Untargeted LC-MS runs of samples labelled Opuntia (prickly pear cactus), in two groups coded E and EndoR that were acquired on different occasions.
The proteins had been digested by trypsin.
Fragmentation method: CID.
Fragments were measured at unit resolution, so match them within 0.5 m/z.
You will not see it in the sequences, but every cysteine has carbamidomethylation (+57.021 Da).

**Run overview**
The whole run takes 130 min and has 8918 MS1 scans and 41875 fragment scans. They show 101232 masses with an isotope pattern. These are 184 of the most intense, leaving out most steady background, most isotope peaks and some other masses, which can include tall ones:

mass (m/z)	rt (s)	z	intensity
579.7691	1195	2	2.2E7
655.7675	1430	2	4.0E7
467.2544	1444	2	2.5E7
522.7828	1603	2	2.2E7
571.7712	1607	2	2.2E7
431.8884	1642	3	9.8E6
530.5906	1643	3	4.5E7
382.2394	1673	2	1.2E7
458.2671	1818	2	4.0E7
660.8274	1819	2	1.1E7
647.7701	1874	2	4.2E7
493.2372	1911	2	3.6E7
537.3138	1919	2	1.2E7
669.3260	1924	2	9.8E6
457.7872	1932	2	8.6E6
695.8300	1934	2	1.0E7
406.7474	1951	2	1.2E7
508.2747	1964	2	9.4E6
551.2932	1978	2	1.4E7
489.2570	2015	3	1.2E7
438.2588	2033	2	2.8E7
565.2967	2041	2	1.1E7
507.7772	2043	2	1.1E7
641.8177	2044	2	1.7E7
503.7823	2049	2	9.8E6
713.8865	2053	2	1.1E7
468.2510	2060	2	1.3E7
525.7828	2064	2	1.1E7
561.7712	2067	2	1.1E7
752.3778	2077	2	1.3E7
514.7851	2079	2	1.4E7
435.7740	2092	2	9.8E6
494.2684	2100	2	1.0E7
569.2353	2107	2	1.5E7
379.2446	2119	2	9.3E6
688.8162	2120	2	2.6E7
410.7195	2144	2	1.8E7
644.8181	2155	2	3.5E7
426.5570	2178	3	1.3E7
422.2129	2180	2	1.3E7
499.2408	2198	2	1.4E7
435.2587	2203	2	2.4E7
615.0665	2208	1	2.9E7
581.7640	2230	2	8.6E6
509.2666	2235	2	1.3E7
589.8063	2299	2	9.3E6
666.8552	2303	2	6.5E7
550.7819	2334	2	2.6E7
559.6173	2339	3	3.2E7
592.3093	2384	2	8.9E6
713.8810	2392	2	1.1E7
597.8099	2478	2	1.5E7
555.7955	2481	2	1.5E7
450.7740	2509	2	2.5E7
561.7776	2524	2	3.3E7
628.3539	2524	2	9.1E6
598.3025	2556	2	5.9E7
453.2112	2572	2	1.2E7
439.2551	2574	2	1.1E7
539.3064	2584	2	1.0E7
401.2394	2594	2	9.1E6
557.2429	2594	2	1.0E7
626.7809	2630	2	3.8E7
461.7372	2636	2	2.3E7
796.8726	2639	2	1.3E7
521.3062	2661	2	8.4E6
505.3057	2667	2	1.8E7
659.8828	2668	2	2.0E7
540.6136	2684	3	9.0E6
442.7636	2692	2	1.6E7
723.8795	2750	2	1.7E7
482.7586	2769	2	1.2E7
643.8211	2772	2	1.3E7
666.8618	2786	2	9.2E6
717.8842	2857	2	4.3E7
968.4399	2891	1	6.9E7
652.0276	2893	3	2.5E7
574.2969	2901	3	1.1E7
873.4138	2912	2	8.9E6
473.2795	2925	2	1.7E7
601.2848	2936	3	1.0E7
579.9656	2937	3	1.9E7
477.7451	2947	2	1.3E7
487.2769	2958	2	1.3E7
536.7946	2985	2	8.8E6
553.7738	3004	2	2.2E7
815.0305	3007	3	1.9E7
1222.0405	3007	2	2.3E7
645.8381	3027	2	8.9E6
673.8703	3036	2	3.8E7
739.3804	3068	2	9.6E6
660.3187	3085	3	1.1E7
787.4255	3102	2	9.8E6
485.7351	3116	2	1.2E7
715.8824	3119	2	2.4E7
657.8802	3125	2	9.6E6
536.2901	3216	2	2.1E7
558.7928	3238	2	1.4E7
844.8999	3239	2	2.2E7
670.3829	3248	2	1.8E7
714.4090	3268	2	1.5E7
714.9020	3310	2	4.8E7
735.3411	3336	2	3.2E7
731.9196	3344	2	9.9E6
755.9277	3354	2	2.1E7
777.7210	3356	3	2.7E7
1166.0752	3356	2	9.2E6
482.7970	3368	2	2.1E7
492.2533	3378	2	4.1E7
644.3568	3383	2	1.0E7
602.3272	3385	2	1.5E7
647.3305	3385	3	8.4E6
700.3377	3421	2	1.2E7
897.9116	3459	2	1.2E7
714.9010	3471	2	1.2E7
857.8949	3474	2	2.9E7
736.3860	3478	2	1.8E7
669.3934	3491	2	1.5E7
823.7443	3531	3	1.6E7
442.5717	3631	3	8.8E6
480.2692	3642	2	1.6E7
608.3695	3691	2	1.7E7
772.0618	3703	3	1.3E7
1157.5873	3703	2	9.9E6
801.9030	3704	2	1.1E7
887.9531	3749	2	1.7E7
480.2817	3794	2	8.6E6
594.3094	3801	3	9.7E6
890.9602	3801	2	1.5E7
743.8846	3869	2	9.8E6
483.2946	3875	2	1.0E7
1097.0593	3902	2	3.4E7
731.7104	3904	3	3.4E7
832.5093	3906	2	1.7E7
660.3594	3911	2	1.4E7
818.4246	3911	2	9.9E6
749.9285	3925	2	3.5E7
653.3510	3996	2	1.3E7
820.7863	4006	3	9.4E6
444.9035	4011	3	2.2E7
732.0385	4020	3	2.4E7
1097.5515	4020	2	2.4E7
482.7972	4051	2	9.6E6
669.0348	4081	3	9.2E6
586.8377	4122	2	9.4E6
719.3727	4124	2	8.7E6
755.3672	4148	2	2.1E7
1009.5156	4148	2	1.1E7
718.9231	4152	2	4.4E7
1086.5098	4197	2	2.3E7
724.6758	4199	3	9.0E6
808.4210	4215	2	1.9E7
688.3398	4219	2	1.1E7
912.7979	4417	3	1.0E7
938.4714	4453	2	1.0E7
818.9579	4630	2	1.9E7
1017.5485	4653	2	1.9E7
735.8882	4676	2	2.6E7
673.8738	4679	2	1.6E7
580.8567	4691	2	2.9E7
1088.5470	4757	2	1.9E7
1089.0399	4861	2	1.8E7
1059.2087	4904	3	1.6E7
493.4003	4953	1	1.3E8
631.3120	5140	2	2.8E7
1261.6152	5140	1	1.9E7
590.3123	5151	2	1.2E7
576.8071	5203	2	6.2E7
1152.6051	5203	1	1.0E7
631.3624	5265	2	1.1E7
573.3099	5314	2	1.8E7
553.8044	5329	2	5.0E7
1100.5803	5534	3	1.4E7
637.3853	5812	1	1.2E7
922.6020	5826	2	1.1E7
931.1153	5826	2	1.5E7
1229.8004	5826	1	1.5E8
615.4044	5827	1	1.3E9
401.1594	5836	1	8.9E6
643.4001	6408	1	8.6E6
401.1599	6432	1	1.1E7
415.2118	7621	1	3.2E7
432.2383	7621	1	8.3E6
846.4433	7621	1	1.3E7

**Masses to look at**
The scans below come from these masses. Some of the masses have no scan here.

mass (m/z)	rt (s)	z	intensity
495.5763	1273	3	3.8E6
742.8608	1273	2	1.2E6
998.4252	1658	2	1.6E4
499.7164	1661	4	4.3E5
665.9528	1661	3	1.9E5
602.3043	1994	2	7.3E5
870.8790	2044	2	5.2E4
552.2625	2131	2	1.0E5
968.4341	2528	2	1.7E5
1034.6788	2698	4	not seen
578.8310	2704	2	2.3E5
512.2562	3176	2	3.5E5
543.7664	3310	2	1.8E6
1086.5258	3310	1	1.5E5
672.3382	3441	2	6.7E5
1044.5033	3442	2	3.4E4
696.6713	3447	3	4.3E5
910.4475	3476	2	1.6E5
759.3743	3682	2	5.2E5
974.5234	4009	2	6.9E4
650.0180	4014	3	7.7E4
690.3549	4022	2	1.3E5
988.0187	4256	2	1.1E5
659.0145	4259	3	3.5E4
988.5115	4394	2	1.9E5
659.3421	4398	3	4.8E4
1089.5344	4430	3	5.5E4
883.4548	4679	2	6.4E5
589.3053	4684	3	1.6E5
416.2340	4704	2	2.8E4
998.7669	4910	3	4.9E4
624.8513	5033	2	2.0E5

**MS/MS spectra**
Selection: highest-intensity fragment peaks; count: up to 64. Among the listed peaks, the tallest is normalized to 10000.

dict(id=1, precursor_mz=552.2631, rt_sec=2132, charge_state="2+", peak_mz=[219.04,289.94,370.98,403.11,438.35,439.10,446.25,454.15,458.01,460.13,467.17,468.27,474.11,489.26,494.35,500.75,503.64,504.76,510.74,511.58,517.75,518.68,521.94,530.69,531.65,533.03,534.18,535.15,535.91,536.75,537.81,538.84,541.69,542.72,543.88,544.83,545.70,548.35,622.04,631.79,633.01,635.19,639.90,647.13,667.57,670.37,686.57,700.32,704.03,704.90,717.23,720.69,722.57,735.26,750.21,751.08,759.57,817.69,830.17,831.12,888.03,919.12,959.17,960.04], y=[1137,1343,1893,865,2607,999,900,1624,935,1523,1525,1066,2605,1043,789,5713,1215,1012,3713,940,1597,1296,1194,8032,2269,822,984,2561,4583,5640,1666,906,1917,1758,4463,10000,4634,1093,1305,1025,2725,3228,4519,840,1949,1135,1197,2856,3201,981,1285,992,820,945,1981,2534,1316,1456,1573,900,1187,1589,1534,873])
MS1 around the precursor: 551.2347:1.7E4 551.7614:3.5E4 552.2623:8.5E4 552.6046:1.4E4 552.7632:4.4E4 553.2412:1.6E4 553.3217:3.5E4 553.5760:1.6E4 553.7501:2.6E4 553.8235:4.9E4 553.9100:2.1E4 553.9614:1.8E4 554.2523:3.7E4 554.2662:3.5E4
Interpreted peaks: none made
Best hit: no reliable match

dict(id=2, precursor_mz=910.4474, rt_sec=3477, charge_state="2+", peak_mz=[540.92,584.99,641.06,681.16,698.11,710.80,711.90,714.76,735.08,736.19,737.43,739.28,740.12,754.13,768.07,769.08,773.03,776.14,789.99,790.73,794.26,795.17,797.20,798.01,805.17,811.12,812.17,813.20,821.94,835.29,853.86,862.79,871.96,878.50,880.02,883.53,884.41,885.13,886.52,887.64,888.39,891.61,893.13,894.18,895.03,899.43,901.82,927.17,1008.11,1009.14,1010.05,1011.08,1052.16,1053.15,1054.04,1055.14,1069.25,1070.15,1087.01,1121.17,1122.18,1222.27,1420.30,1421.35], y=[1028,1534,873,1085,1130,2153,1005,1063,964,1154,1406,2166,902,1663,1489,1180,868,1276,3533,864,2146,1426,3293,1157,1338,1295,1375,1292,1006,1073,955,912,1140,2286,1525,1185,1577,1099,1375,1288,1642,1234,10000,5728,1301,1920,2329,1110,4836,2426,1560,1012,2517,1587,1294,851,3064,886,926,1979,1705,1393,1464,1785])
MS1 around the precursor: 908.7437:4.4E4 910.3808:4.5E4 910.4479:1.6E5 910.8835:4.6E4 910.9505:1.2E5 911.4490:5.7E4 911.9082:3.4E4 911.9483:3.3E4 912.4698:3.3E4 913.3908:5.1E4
Interpreted peaks:
893.13	y7
1008.11	y8
1121.17	y9
1222.27	y10
1420.30	y12
710.80	y12++
739.28	y13++
789.99	y14++
812.17	b9
927.17	b10
681.16	b8-H2O
794.26	b9-H2O
795.17	b9-H2O 13C
894.18	y7 13C
1009.14	y8 13C
1122.18	y9 13C
Best hit: AGITGPTTIDPNADYWK - very likely, 90%

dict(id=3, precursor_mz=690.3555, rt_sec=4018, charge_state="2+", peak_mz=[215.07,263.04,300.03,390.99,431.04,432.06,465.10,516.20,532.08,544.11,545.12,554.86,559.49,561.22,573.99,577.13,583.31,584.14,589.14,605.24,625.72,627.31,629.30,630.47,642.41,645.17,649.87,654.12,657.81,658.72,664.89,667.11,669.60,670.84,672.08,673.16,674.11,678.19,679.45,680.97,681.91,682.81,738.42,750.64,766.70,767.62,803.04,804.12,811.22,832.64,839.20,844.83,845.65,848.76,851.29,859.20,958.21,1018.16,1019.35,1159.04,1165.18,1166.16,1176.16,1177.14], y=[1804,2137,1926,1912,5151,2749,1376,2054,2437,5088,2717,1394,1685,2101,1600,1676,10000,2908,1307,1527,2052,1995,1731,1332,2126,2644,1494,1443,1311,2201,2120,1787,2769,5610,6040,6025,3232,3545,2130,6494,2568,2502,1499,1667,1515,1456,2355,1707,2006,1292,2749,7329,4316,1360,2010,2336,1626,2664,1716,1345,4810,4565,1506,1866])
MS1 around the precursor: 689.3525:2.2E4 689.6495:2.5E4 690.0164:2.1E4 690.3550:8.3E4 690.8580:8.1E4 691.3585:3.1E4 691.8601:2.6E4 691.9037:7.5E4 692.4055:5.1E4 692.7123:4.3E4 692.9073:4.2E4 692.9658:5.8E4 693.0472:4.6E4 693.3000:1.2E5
Interpreted peaks:
561.22	y5
803.04	y7
1018.16	y9
1165.18	y10
583.31	y10++
215.07	b2
577.13	b5
1176.16	b10
431.04	b4-H2O
672.08	b6-H2O
680.97	prec-H2O++
1019.35	y9 13C
Best hit: TIFSQLEEEVGK - very likely, 90%

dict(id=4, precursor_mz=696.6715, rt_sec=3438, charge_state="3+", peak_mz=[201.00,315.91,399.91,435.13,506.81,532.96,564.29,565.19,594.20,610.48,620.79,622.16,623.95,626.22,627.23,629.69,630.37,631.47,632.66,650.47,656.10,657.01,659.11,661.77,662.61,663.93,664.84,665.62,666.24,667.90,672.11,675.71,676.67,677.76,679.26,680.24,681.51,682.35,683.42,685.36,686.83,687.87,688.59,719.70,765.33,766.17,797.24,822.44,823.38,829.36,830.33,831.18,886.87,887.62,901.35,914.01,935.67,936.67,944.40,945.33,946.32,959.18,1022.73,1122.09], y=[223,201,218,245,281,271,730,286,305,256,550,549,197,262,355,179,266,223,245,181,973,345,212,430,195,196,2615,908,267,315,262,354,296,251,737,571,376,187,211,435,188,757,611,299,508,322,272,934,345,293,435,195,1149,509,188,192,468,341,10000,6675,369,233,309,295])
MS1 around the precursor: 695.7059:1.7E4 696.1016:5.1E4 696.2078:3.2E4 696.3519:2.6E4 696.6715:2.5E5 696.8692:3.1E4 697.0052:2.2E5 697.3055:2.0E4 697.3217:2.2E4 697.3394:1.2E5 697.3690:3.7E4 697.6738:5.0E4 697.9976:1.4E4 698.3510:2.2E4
Interpreted peaks:
506.81	y9++
564.29	y10++
620.79	y11++
656.10	y12++
822.44	y15++
886.87	y16++
944.40	y17++
201.00	b2
830.33	b8-H2O
831.18	b8-H2O 13C
Best hit: SIDENFAALDLNHDGTLSR - near certain, 99%

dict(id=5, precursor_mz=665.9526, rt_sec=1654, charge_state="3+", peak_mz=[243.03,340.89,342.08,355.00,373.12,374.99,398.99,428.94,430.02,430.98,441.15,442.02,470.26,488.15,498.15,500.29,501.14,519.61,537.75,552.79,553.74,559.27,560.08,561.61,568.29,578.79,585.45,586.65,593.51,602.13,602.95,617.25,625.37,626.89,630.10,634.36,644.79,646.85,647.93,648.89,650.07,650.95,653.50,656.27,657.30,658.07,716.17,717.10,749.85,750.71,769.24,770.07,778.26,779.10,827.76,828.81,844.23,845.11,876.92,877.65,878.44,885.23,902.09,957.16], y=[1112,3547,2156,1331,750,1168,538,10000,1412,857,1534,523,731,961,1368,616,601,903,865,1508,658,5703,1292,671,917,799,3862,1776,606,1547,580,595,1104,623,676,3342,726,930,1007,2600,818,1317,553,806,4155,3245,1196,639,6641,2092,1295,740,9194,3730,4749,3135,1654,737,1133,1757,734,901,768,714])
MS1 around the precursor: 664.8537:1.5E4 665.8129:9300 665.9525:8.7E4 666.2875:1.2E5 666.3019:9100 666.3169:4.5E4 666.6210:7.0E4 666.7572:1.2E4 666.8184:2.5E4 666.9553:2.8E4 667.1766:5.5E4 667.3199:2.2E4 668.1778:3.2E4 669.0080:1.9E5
Interpreted peaks:
749.85	y15++
500.29	y15+++
778.26	y16++
827.76	y17++
877.65	y18++
585.45	y18+++
243.03	b2
441.15	b4
498.15	b5
769.24	y16-H2O++
634.36	b7-H2O
442.02	b4 13C
Best hit: LEVVGPGGDPEGGHGDDDHH - very likely, 90%

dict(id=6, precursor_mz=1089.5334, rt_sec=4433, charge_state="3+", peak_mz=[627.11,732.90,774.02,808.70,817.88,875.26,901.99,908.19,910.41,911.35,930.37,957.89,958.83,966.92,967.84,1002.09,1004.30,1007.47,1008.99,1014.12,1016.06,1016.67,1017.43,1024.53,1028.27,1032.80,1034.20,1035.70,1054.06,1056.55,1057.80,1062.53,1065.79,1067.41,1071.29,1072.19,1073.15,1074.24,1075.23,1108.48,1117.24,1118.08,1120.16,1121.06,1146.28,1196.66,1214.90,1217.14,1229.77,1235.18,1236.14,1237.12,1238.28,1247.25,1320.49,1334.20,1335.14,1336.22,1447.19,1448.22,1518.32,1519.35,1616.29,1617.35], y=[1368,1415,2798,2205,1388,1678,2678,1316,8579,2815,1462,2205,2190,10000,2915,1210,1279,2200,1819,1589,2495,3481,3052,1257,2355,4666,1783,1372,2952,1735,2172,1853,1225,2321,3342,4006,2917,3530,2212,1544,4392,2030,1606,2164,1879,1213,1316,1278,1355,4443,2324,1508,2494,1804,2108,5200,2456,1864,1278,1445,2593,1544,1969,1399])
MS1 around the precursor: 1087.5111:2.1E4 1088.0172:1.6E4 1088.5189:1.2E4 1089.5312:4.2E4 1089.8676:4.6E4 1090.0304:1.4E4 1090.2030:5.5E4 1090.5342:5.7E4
Interpreted peaks:
627.11	y5
774.02	y6
1120.16	y10
1235.18	y11
1334.20	y12
1229.77	y24++
1002.09	b9
817.88	b15++
910.41	b18++
966.92	b19++
1016.67	b20++
1074.24	b21++
1146.28	b23++
1196.66	b24++
1247.25	b25++
1320.49	b26++
1217.14	y11-H2O
1007.47	b20-H2O++
1108.48	b22-H2O++
875.26	y7 or b17++
1117.24	b10 or b22++
1518.32	y14 or b29++
1236.14	y11 13C
1335.14	y12 13C
Best hit: IPHPYLSPPDPVTGYGGAIVDSGTTFTYMGR - very likely, 90%

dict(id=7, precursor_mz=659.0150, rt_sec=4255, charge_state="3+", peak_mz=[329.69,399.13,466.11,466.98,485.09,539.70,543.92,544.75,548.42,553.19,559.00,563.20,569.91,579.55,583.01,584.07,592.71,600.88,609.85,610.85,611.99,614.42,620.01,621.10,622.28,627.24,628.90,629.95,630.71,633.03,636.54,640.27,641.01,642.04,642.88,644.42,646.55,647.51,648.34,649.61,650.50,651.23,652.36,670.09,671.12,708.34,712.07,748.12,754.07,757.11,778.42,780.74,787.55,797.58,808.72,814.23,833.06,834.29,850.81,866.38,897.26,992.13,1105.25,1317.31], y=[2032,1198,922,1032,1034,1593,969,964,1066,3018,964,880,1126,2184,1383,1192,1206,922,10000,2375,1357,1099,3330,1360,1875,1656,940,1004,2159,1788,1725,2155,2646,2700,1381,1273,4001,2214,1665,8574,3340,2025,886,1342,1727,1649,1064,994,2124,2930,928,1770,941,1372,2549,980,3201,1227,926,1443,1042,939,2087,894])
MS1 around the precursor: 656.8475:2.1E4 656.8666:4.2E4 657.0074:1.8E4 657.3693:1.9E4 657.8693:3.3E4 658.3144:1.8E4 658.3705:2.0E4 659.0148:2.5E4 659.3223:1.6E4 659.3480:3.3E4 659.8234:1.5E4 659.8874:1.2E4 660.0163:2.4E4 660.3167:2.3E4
Interpreted peaks:
622.28	y12++
399.13	b3
553.19	b10++
609.85	b11++
850.81	b16++
Best hit: IWVYNGDADAIVPLTATR - very likely, 90%

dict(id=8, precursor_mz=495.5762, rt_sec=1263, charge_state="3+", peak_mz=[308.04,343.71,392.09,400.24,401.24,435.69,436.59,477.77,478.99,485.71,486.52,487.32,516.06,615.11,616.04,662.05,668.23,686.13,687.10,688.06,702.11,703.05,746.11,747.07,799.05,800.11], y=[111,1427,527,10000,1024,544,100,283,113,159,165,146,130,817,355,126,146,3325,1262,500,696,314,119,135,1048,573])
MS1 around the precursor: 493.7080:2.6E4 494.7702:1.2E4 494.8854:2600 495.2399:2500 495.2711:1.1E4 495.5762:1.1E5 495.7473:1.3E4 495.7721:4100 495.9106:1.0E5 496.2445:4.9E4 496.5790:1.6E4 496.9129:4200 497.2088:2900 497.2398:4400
Interpreted peaks:
702.11	y6
799.05	y7
400.24	y7++
435.69	y8++
615.11	b5
686.13	b6
343.71	b6++
392.09	b7++
616.04	b5 13C
687.10	b6 13C
703.05	y6 13C
800.11	y7 13C
Best hit: KEEEVAPPAEEEK - very likely, 90%

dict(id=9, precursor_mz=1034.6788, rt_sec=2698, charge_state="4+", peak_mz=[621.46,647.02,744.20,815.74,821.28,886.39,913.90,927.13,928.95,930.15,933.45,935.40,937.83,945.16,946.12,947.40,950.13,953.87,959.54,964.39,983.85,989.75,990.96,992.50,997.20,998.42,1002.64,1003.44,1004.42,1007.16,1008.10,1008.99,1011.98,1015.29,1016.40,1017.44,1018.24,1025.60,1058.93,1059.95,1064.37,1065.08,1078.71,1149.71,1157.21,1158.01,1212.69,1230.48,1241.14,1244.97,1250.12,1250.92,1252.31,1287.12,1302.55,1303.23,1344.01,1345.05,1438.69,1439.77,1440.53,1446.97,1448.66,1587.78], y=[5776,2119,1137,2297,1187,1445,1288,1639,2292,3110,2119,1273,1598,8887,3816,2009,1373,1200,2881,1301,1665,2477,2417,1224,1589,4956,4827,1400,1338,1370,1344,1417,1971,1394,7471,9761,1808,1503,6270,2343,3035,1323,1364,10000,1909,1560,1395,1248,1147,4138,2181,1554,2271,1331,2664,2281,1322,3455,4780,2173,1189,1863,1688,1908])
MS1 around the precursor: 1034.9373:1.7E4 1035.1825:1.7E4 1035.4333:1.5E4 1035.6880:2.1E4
Interpreted peaks:
945.16	y10
1016.40	y11
621.46	y13++
1212.69	y34+++
1244.97	y35+++
1058.93	b19++
1064.37	b29+++
744.20	y8-NH3
1230.48	b22-H2O++
1287.12	b23-H2O++
998.42	b27+++ or y11-H2O
1149.71	b11 or y32+++
946.12	y10 13C
Best hit: QTSSPGMPSYLISCHN[+0.9840]CGHCSDLSGCPQAPSNPGGDSSK - toss-up, 50% / Q[+0.9840]TSSPGMPSYLISCHNCGHCSDLSGCPQAPSNPGGDSSK - long shot, 10% / QTSSPGMPSYLISCHNCGHCSDLSGCPQAPSN[+0.9840]PGGDSSK - long shot, 5%

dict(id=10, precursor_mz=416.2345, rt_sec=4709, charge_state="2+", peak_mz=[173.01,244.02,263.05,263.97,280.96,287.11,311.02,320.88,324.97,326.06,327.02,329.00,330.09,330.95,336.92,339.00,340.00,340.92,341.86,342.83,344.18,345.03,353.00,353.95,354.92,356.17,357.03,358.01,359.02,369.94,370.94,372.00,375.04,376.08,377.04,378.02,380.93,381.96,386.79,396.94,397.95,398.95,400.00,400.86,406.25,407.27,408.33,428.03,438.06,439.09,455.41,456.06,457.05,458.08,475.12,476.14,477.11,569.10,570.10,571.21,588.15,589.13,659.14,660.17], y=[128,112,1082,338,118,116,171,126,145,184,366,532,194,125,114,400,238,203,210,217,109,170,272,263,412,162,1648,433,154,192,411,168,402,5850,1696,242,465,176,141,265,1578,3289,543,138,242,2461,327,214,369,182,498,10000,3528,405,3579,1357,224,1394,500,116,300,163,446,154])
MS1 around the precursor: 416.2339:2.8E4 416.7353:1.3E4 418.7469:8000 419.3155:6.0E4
Interpreted peaks:
263.05	y2
376.08	y3
475.12	y4
588.15	y5
357.03	b4
456.06	b5
569.10	b6
339.00	b4-H2O
438.06	b5-H2O
329.00	a4
407.27	prec-H2O++
377.04	y3 13C
457.05	b5 13C
476.14	y4 13C
570.10	b6 13C
Best hit: GDAIVLPF - near certain, 98%

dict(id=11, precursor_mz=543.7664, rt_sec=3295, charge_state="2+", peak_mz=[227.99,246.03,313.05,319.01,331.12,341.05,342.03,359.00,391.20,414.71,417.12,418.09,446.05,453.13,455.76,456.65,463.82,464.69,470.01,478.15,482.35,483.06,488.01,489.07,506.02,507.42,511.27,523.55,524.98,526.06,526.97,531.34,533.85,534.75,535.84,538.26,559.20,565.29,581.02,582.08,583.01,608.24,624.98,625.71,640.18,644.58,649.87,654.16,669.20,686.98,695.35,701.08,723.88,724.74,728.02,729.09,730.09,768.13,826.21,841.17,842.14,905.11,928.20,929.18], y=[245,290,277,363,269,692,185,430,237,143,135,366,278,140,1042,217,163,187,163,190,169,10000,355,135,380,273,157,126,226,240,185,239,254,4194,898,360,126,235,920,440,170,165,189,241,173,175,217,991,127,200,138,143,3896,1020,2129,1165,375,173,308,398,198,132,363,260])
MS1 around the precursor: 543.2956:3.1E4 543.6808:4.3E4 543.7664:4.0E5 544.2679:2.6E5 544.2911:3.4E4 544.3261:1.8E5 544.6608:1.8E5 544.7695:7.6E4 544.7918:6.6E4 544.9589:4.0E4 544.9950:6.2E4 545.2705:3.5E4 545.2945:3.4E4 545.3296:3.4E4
Interpreted peaks:
319.01	y2
418.09	y3
581.02	y4
728.02	y5
841.17	y6
928.20	y7
246.03	b3
359.00	b4
506.02	b5
455.76	y7-H2O++
227.99	b3-H2O
341.05	b4-H2O
488.01	b5-H2O
534.75	prec-H2O++
489.07	b5-H2O 13C
582.08	y4 13C
729.09	y5 13C
842.14	y6 13C
929.18	y7 13C
Best hit: TGSIFYVHY - near certain, 99%

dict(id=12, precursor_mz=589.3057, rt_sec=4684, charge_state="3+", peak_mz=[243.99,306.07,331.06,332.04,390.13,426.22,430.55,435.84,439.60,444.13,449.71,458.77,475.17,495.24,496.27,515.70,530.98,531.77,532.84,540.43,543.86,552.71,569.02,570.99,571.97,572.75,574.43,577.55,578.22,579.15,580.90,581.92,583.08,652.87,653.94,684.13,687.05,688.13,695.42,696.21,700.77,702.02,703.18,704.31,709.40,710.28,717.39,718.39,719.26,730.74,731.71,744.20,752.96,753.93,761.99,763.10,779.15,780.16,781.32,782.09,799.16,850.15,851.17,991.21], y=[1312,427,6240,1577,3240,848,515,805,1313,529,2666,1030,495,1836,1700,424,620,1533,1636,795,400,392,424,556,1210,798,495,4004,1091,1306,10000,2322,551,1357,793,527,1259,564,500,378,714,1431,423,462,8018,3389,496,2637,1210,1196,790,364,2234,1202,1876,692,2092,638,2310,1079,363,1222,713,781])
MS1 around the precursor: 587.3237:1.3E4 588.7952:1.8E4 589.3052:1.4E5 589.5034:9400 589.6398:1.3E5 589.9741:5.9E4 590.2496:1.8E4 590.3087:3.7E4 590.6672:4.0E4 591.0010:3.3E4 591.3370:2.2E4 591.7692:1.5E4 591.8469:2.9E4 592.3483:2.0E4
Interpreted peaks:
243.99	y2
331.06	y3
444.13	y4
687.05	y6
850.15	y7
475.17	y8++
532.84	y9++
730.74	y13++
781.32	y14++
306.07	b3
702.02	b7
458.77	b9++
718.39	b13++
761.99	b14++
684.13	b7-H2O
799.16	b8-H2O
449.71	b9-H2O++
652.87	b12-H2O++
709.40	b13-H2O++
688.13	y6 13C
703.18	b7 13C
851.17	y7 13C
Best hit: GFTPSLVDVYNELSPK - near certain, 99%

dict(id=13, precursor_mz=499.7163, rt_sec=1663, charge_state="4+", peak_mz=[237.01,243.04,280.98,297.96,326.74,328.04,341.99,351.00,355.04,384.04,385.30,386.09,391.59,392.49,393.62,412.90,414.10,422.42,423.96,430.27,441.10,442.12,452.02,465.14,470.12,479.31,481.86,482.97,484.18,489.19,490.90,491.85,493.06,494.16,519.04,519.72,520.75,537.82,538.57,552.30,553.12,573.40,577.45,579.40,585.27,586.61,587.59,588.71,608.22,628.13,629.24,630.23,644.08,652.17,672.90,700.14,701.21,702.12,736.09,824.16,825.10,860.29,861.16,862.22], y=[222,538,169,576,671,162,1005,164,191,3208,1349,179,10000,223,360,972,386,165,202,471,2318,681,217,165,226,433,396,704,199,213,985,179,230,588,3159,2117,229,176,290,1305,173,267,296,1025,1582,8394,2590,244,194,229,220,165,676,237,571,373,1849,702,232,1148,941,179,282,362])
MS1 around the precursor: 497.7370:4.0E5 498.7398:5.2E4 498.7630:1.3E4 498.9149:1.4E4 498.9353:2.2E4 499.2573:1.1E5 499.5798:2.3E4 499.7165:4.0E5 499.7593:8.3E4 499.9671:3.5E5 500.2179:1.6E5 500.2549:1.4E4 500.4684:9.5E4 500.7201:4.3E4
Same neutral mass as scan 5, at another charge and at about the same time. The peaks in common include that scan's b2, b4 and y18+++.
Interpreted peaks:
586.61	y11++
391.59	y11+++
644.08	y12++
701.21	y14++
519.04	y16+++
552.30	y17+++
585.27	y18+++
243.04	b2
341.99	b3
441.10	b4
652.17	b7
824.16	b9
579.40	y18-H2O+++
442.12	b4 13C
Best hit: LEVVGPGGDPEGGHGDDDHH - very likely, 90%

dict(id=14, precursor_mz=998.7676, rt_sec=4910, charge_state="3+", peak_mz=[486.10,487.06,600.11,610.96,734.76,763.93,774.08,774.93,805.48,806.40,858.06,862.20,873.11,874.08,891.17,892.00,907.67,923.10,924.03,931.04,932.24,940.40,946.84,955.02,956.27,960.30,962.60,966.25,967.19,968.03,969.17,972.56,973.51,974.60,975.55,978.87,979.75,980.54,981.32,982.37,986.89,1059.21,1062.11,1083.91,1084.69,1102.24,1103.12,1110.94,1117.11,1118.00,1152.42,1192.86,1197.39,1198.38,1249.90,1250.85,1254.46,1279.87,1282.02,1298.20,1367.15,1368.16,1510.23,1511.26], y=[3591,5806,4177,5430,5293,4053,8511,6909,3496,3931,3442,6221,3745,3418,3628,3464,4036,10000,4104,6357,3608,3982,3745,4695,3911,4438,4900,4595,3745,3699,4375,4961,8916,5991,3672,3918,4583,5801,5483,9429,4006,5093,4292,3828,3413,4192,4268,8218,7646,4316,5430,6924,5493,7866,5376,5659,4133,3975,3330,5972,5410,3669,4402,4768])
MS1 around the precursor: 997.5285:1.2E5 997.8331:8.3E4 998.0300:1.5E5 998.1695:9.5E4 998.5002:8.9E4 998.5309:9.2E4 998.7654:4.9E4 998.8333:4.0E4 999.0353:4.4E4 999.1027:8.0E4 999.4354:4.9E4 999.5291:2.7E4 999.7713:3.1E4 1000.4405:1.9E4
Interpreted peaks:
610.96	y5
774.08	y6
873.11	y7
1117.11	y9
734.76	y12++
1197.39	y20++
955.02	y24+++
858.06	b15++
1110.94	b19++
1249.90	b21++
1367.15	y11 or b23++
1118.00	y9 13C
Best hit: MNELLSDEGKDFFTSYDEVYDSFDK - very likely, 90%

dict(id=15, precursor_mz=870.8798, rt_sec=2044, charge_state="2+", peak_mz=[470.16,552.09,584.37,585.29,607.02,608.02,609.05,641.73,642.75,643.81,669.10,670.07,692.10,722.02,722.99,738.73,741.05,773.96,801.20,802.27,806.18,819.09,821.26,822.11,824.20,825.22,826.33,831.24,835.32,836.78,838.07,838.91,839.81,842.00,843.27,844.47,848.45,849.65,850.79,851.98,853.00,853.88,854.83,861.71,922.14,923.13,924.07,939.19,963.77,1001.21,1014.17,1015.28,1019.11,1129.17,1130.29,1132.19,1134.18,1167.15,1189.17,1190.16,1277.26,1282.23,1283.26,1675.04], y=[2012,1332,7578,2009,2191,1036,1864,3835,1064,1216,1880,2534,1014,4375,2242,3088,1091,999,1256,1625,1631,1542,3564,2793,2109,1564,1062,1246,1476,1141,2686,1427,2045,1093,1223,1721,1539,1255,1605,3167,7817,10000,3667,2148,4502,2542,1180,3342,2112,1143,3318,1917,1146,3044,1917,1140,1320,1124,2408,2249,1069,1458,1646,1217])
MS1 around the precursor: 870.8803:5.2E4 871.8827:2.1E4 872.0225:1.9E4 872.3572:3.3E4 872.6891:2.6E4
Interpreted peaks:
607.02	y5
722.02	y6
821.26	y7
922.14	y8
1132.19	y10
1189.17	y11
738.73	y14++
552.09	b5
609.05	b6
819.09	b8
1019.11	b10
1134.18	b11
801.20	b8-H2O
1001.21	b10-H2O
861.71	prec-H2O++
608.02	y5 13C
722.99	y6 13C
923.13	y8 13C
1190.16	y11 13C
Best hit: YTN[+0.9840]GDGPITVDSCGQR - likely, 80%

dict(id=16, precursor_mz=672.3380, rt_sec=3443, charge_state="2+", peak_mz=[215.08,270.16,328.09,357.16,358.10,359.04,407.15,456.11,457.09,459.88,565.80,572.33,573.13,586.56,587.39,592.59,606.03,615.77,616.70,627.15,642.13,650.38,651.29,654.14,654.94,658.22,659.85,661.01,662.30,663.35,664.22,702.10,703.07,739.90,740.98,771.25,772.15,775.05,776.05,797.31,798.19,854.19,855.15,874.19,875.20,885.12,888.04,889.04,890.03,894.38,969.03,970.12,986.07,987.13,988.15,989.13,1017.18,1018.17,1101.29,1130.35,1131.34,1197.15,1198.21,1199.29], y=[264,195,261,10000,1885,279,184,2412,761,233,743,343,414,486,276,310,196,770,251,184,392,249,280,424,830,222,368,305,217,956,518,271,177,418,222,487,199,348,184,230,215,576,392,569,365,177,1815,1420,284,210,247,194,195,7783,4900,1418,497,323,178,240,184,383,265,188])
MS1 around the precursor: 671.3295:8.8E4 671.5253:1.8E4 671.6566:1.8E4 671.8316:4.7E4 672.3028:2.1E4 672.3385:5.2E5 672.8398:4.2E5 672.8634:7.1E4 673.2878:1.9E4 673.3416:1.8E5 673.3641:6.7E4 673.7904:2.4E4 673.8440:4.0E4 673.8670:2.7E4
Interpreted peaks:
642.13	y6
771.25	y7
615.77	y12++
573.13	b6
702.10	b7
357.16	y3 or b4
987.13	y9 or b10
663.35	prec-H2O++
772.15	y7 13C
Best hit: LAGDESEDVAPLK - likely, 75%

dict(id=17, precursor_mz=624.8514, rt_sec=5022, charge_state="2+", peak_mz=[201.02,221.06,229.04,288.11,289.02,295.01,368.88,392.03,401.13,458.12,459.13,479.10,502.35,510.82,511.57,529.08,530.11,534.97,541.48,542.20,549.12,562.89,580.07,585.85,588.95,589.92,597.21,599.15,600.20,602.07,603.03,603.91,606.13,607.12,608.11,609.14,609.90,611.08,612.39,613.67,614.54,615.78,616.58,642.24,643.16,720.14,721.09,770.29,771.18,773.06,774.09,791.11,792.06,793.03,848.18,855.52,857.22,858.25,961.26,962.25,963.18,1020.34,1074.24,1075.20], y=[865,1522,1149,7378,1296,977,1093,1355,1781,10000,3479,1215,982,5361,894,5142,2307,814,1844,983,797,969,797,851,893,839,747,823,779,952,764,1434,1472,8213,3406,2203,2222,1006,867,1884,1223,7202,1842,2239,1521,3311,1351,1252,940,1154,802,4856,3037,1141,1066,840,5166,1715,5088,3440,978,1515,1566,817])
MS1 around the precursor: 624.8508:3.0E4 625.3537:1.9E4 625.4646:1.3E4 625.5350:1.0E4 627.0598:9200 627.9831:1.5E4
Interpreted peaks:
288.11	y2
401.13	y3
458.12	y4
529.08	y5
642.24	y6
770.29	y7
857.22	y8
1020.34	y9
510.82	y9++
229.04	b2
392.03	b3
479.10	b4
607.12	b5
720.14	b6
791.11	b7
848.18	b8
961.26	b9
1074.24	b10
201.02	a2
615.78	prec-H2O++
459.13	y4 13C
530.11	y5 13C
608.11	b5 13C
721.09	b6 13C
792.06	b7 13C
858.25	y8 13C
962.25	b9 13C
1075.20	b10 13C
Best hit: DLYSQLAGILR - near certain, 99%

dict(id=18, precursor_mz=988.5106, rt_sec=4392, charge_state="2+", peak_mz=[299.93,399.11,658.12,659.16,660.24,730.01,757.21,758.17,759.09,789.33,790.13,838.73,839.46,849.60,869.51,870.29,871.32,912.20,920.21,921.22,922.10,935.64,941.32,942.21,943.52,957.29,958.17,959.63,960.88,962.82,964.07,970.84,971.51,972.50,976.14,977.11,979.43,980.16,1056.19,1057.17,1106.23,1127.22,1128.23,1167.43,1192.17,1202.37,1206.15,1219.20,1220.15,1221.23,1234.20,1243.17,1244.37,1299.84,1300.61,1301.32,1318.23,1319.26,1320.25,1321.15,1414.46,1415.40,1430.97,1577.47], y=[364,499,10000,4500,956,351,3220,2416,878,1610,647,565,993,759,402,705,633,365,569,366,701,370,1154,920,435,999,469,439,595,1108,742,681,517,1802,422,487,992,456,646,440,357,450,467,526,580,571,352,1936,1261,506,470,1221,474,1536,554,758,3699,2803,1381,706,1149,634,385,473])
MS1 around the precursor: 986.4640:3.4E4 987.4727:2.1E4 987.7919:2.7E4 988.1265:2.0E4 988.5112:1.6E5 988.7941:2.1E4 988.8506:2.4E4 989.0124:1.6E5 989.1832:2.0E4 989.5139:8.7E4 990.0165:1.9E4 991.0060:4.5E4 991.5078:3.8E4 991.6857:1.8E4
Interpreted peaks:
658.12	y6
757.21	y7
870.29	y8
941.32	y9
1414.46	y14
1577.47	y15
789.33	y15++
838.73	y16++
299.93	b2
399.11	b3
920.21	b8
1106.23	b10
1219.20	b11
1318.23	b12
1202.37	b11-NH3
1301.32	b12-NH3
979.43	prec-H2O++
659.16	y6 13C
921.22	b8 13C
1220.15	b11 13C
1319.26	b12 13C
Best hit: IWVYN[+0.9840]GDADAIVPLTATR - near certain, 98%

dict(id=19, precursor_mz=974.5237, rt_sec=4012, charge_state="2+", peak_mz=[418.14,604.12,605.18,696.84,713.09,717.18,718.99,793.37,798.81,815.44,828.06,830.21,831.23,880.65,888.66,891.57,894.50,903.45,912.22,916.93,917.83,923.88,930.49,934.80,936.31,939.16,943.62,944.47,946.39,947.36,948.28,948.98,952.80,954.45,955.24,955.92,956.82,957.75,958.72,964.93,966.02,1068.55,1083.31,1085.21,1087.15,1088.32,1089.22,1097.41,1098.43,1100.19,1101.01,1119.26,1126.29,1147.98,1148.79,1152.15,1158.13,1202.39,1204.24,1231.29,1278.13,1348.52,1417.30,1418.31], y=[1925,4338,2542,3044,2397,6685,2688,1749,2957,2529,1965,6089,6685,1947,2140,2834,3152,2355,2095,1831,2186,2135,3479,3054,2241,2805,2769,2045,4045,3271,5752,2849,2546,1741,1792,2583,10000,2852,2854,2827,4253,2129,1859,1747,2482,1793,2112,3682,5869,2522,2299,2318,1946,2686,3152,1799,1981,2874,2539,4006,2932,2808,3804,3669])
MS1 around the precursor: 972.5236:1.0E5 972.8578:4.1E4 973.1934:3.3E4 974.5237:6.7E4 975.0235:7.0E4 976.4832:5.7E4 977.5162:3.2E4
Interpreted peaks:
418.14	y4
604.12	y5
717.18	y6
830.21	y7
1202.39	y11
1231.29	b13
1100.19	b12-H2O
Best hit: STIASASQDGTVIIWTVAK - very likely, 90%

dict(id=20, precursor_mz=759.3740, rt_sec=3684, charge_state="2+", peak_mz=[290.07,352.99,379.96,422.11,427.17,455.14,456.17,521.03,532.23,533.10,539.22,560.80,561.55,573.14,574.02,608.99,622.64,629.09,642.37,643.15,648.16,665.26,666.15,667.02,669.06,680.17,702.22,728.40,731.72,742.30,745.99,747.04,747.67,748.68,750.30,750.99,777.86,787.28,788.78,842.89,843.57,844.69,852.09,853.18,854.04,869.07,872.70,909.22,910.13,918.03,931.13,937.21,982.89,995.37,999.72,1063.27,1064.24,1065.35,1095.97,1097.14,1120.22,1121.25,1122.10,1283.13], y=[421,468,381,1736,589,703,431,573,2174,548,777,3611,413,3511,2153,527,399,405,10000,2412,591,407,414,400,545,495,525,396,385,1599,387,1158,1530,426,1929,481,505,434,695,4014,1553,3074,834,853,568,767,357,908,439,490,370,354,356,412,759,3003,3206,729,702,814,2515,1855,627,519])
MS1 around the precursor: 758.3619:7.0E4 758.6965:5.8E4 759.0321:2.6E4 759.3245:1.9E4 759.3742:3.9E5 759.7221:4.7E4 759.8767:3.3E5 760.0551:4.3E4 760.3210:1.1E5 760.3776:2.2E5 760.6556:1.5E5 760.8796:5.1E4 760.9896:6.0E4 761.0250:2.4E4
Interpreted peaks:
422.11	y4
521.03	y5
852.09	y8
909.22	y9
1063.27	y11
532.23	y11++
1120.22	y12
560.80	y12++
642.37	y13++
608.99	b6
666.15	b7
379.96	b3-H2O
648.16	b7-H2O
750.30	prec-H2O++
910.13	y9 13C
1121.25	y12 13C
Best hit: SFYGPGGPYAVFAGK - very likely, 95%

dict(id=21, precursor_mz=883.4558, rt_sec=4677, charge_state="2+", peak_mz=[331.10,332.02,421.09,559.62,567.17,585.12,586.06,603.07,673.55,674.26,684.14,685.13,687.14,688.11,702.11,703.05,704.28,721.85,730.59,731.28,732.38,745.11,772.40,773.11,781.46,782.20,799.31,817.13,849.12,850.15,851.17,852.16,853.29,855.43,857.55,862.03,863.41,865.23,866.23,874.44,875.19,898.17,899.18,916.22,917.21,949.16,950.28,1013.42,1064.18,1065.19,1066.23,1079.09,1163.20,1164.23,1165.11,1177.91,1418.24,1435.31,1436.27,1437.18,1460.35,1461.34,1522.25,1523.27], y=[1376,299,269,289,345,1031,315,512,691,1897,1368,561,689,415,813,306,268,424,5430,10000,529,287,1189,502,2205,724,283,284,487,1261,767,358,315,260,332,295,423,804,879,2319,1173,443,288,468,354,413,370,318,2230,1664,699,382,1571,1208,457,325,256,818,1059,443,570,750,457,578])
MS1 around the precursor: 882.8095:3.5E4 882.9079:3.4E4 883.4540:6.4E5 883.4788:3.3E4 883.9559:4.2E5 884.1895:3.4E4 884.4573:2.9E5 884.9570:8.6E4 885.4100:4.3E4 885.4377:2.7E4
The same neutral mass as scan 12, at another charge and at about the same time. Shared peaks include that scan's b7, y3, y6, y7 and y14++.
Interpreted peaks:
331.10	y3
687.14	y6
850.15	y7
949.16	y8
1064.18	y9
1163.20	y10
1460.35	y13
731.28	y13++
781.46	y14++
603.07	b6
702.11	b7
817.13	b8
916.22	b9
1079.09	b10
1435.31	b13
772.40	y14-H2O++
585.12	b6-H2O
684.14	b7-H2O
898.17	b9-H2O
674.26	a7
874.44	prec-H2O++
586.06	b6-H2O 13C
685.13	b7-H2O 13C
703.05	b7 13C
851.17	y7 13C
899.18	b9-H2O 13C
1065.19	y9 13C
1164.23	y10 13C
Best hit: GFTPSLVDVYNELSPK - near certain, 99%

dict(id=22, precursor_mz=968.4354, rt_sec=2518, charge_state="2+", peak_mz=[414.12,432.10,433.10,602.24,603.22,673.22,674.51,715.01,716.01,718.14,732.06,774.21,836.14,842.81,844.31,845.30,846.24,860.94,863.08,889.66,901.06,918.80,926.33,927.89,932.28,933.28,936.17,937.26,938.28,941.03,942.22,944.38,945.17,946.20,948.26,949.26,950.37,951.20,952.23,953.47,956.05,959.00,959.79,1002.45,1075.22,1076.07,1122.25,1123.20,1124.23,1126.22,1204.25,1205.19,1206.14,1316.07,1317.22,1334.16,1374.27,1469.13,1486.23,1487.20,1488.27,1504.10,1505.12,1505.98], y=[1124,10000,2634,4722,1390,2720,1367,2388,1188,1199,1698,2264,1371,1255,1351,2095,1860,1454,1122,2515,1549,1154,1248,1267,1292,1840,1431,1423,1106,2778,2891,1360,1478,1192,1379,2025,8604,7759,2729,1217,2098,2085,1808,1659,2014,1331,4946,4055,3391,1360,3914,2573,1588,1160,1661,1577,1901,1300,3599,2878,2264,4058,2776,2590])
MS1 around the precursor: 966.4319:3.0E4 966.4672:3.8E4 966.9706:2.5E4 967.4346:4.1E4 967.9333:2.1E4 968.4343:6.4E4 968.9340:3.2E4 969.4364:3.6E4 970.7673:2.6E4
Interpreted peaks:
432.10	y4
602.24	y6
673.22	y7
774.21	y8
845.30	y9
1204.25	y12
732.06	b7
1374.27	b14-NH3
948.26	a9
414.12	y4-H2O or y9-H2O++
433.10	y4 13C
603.22	y6 13C
1205.19	y12 13C
Best hit: GTNECGIEDDATAGLPSTK - near certain, 99%

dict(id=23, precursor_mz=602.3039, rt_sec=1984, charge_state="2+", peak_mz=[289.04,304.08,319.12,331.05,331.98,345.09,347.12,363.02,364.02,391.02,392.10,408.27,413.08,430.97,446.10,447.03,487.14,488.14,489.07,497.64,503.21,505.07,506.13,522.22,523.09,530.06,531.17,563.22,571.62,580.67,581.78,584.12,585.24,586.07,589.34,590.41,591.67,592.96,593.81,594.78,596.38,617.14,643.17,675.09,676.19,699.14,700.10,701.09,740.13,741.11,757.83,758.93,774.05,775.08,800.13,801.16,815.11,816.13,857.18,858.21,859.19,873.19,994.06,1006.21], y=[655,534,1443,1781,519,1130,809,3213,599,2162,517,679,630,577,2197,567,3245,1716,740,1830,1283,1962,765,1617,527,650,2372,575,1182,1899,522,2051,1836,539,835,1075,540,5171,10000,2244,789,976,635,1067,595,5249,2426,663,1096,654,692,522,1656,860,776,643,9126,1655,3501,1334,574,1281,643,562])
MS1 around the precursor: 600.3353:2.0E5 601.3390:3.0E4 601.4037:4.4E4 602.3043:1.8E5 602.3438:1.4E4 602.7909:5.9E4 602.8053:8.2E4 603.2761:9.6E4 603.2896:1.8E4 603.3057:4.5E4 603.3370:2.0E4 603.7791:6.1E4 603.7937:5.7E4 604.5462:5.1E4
Interpreted peaks:
331.05	y3
446.10	y4
699.14	y7
857.18	y9
531.17	y11++
347.12	b4
505.07	b6
873.19	b10
487.14	b6-H2O
319.12	a4
584.12	b7-H2O or y6-H2O
592.96	prec-H2O++
447.03	y4 13C
506.13	b6 13C
700.10	y7 13C
858.21	y9 13C
Best hit: AAGFGTPGVDPSK - near certain, 99%

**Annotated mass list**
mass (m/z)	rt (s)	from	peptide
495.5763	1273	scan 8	KEEEVAPPAEEEK
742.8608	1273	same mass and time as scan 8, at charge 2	KEEEVAPPAEEEK
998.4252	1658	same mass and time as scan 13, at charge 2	LEVVGPGGDPEGGHGDDDHH
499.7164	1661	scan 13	LEVVGPGGDPEGGHGDDDHH
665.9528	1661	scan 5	LEVVGPGGDPEGGHGDDDHH
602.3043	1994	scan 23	AAGFGTPGVDPSK
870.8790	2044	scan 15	YTN[+0.9840]GDGPITVDSCGQR (uncertain)
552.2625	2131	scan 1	no label
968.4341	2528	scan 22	GTNECGIEDDATAGLPSTK
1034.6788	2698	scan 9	QTSSPGMPSYLISCHN[+0.9840]CGHCSDLSGCPQAPSNPGGDSSK (only a guess)
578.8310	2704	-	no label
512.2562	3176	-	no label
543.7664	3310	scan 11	TGSIFYVHY
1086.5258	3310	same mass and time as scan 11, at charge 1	TGSIFYVHY
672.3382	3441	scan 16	LAGDESEDVAPLK (uncertain)
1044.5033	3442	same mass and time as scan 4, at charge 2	SIDENFAALDLNHDGTLSR
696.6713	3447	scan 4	SIDENFAALDLNHDGTLSR
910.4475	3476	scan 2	AGITGPTTIDPNADYWK
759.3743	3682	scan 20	SFYGPGGPYAVFAGK
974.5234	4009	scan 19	STIASASQDGTVIIWTVAK
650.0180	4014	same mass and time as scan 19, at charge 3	STIASASQDGTVIIWTVAK
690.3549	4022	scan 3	TIFSQLEEEVGK
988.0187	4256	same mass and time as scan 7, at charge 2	IWVYNGDADAIVPLTATR
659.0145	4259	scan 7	IWVYNGDADAIVPLTATR
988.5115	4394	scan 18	IWVYN[+0.9840]GDADAIVPLTATR
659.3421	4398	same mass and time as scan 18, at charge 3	IWVYN[+0.9840]GDADAIVPLTATR
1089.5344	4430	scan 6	IPHPYLSPPDPVTGYGGAIVDSGTTFTYMGR
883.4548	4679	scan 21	GFTPSLVDVYNELSPK
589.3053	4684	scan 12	GFTPSLVDVYNELSPK
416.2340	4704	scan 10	GDAIVLPF
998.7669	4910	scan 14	MNELLSDEGKDFFTSYDEVYDSFDK
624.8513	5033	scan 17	DLYSQLAGILR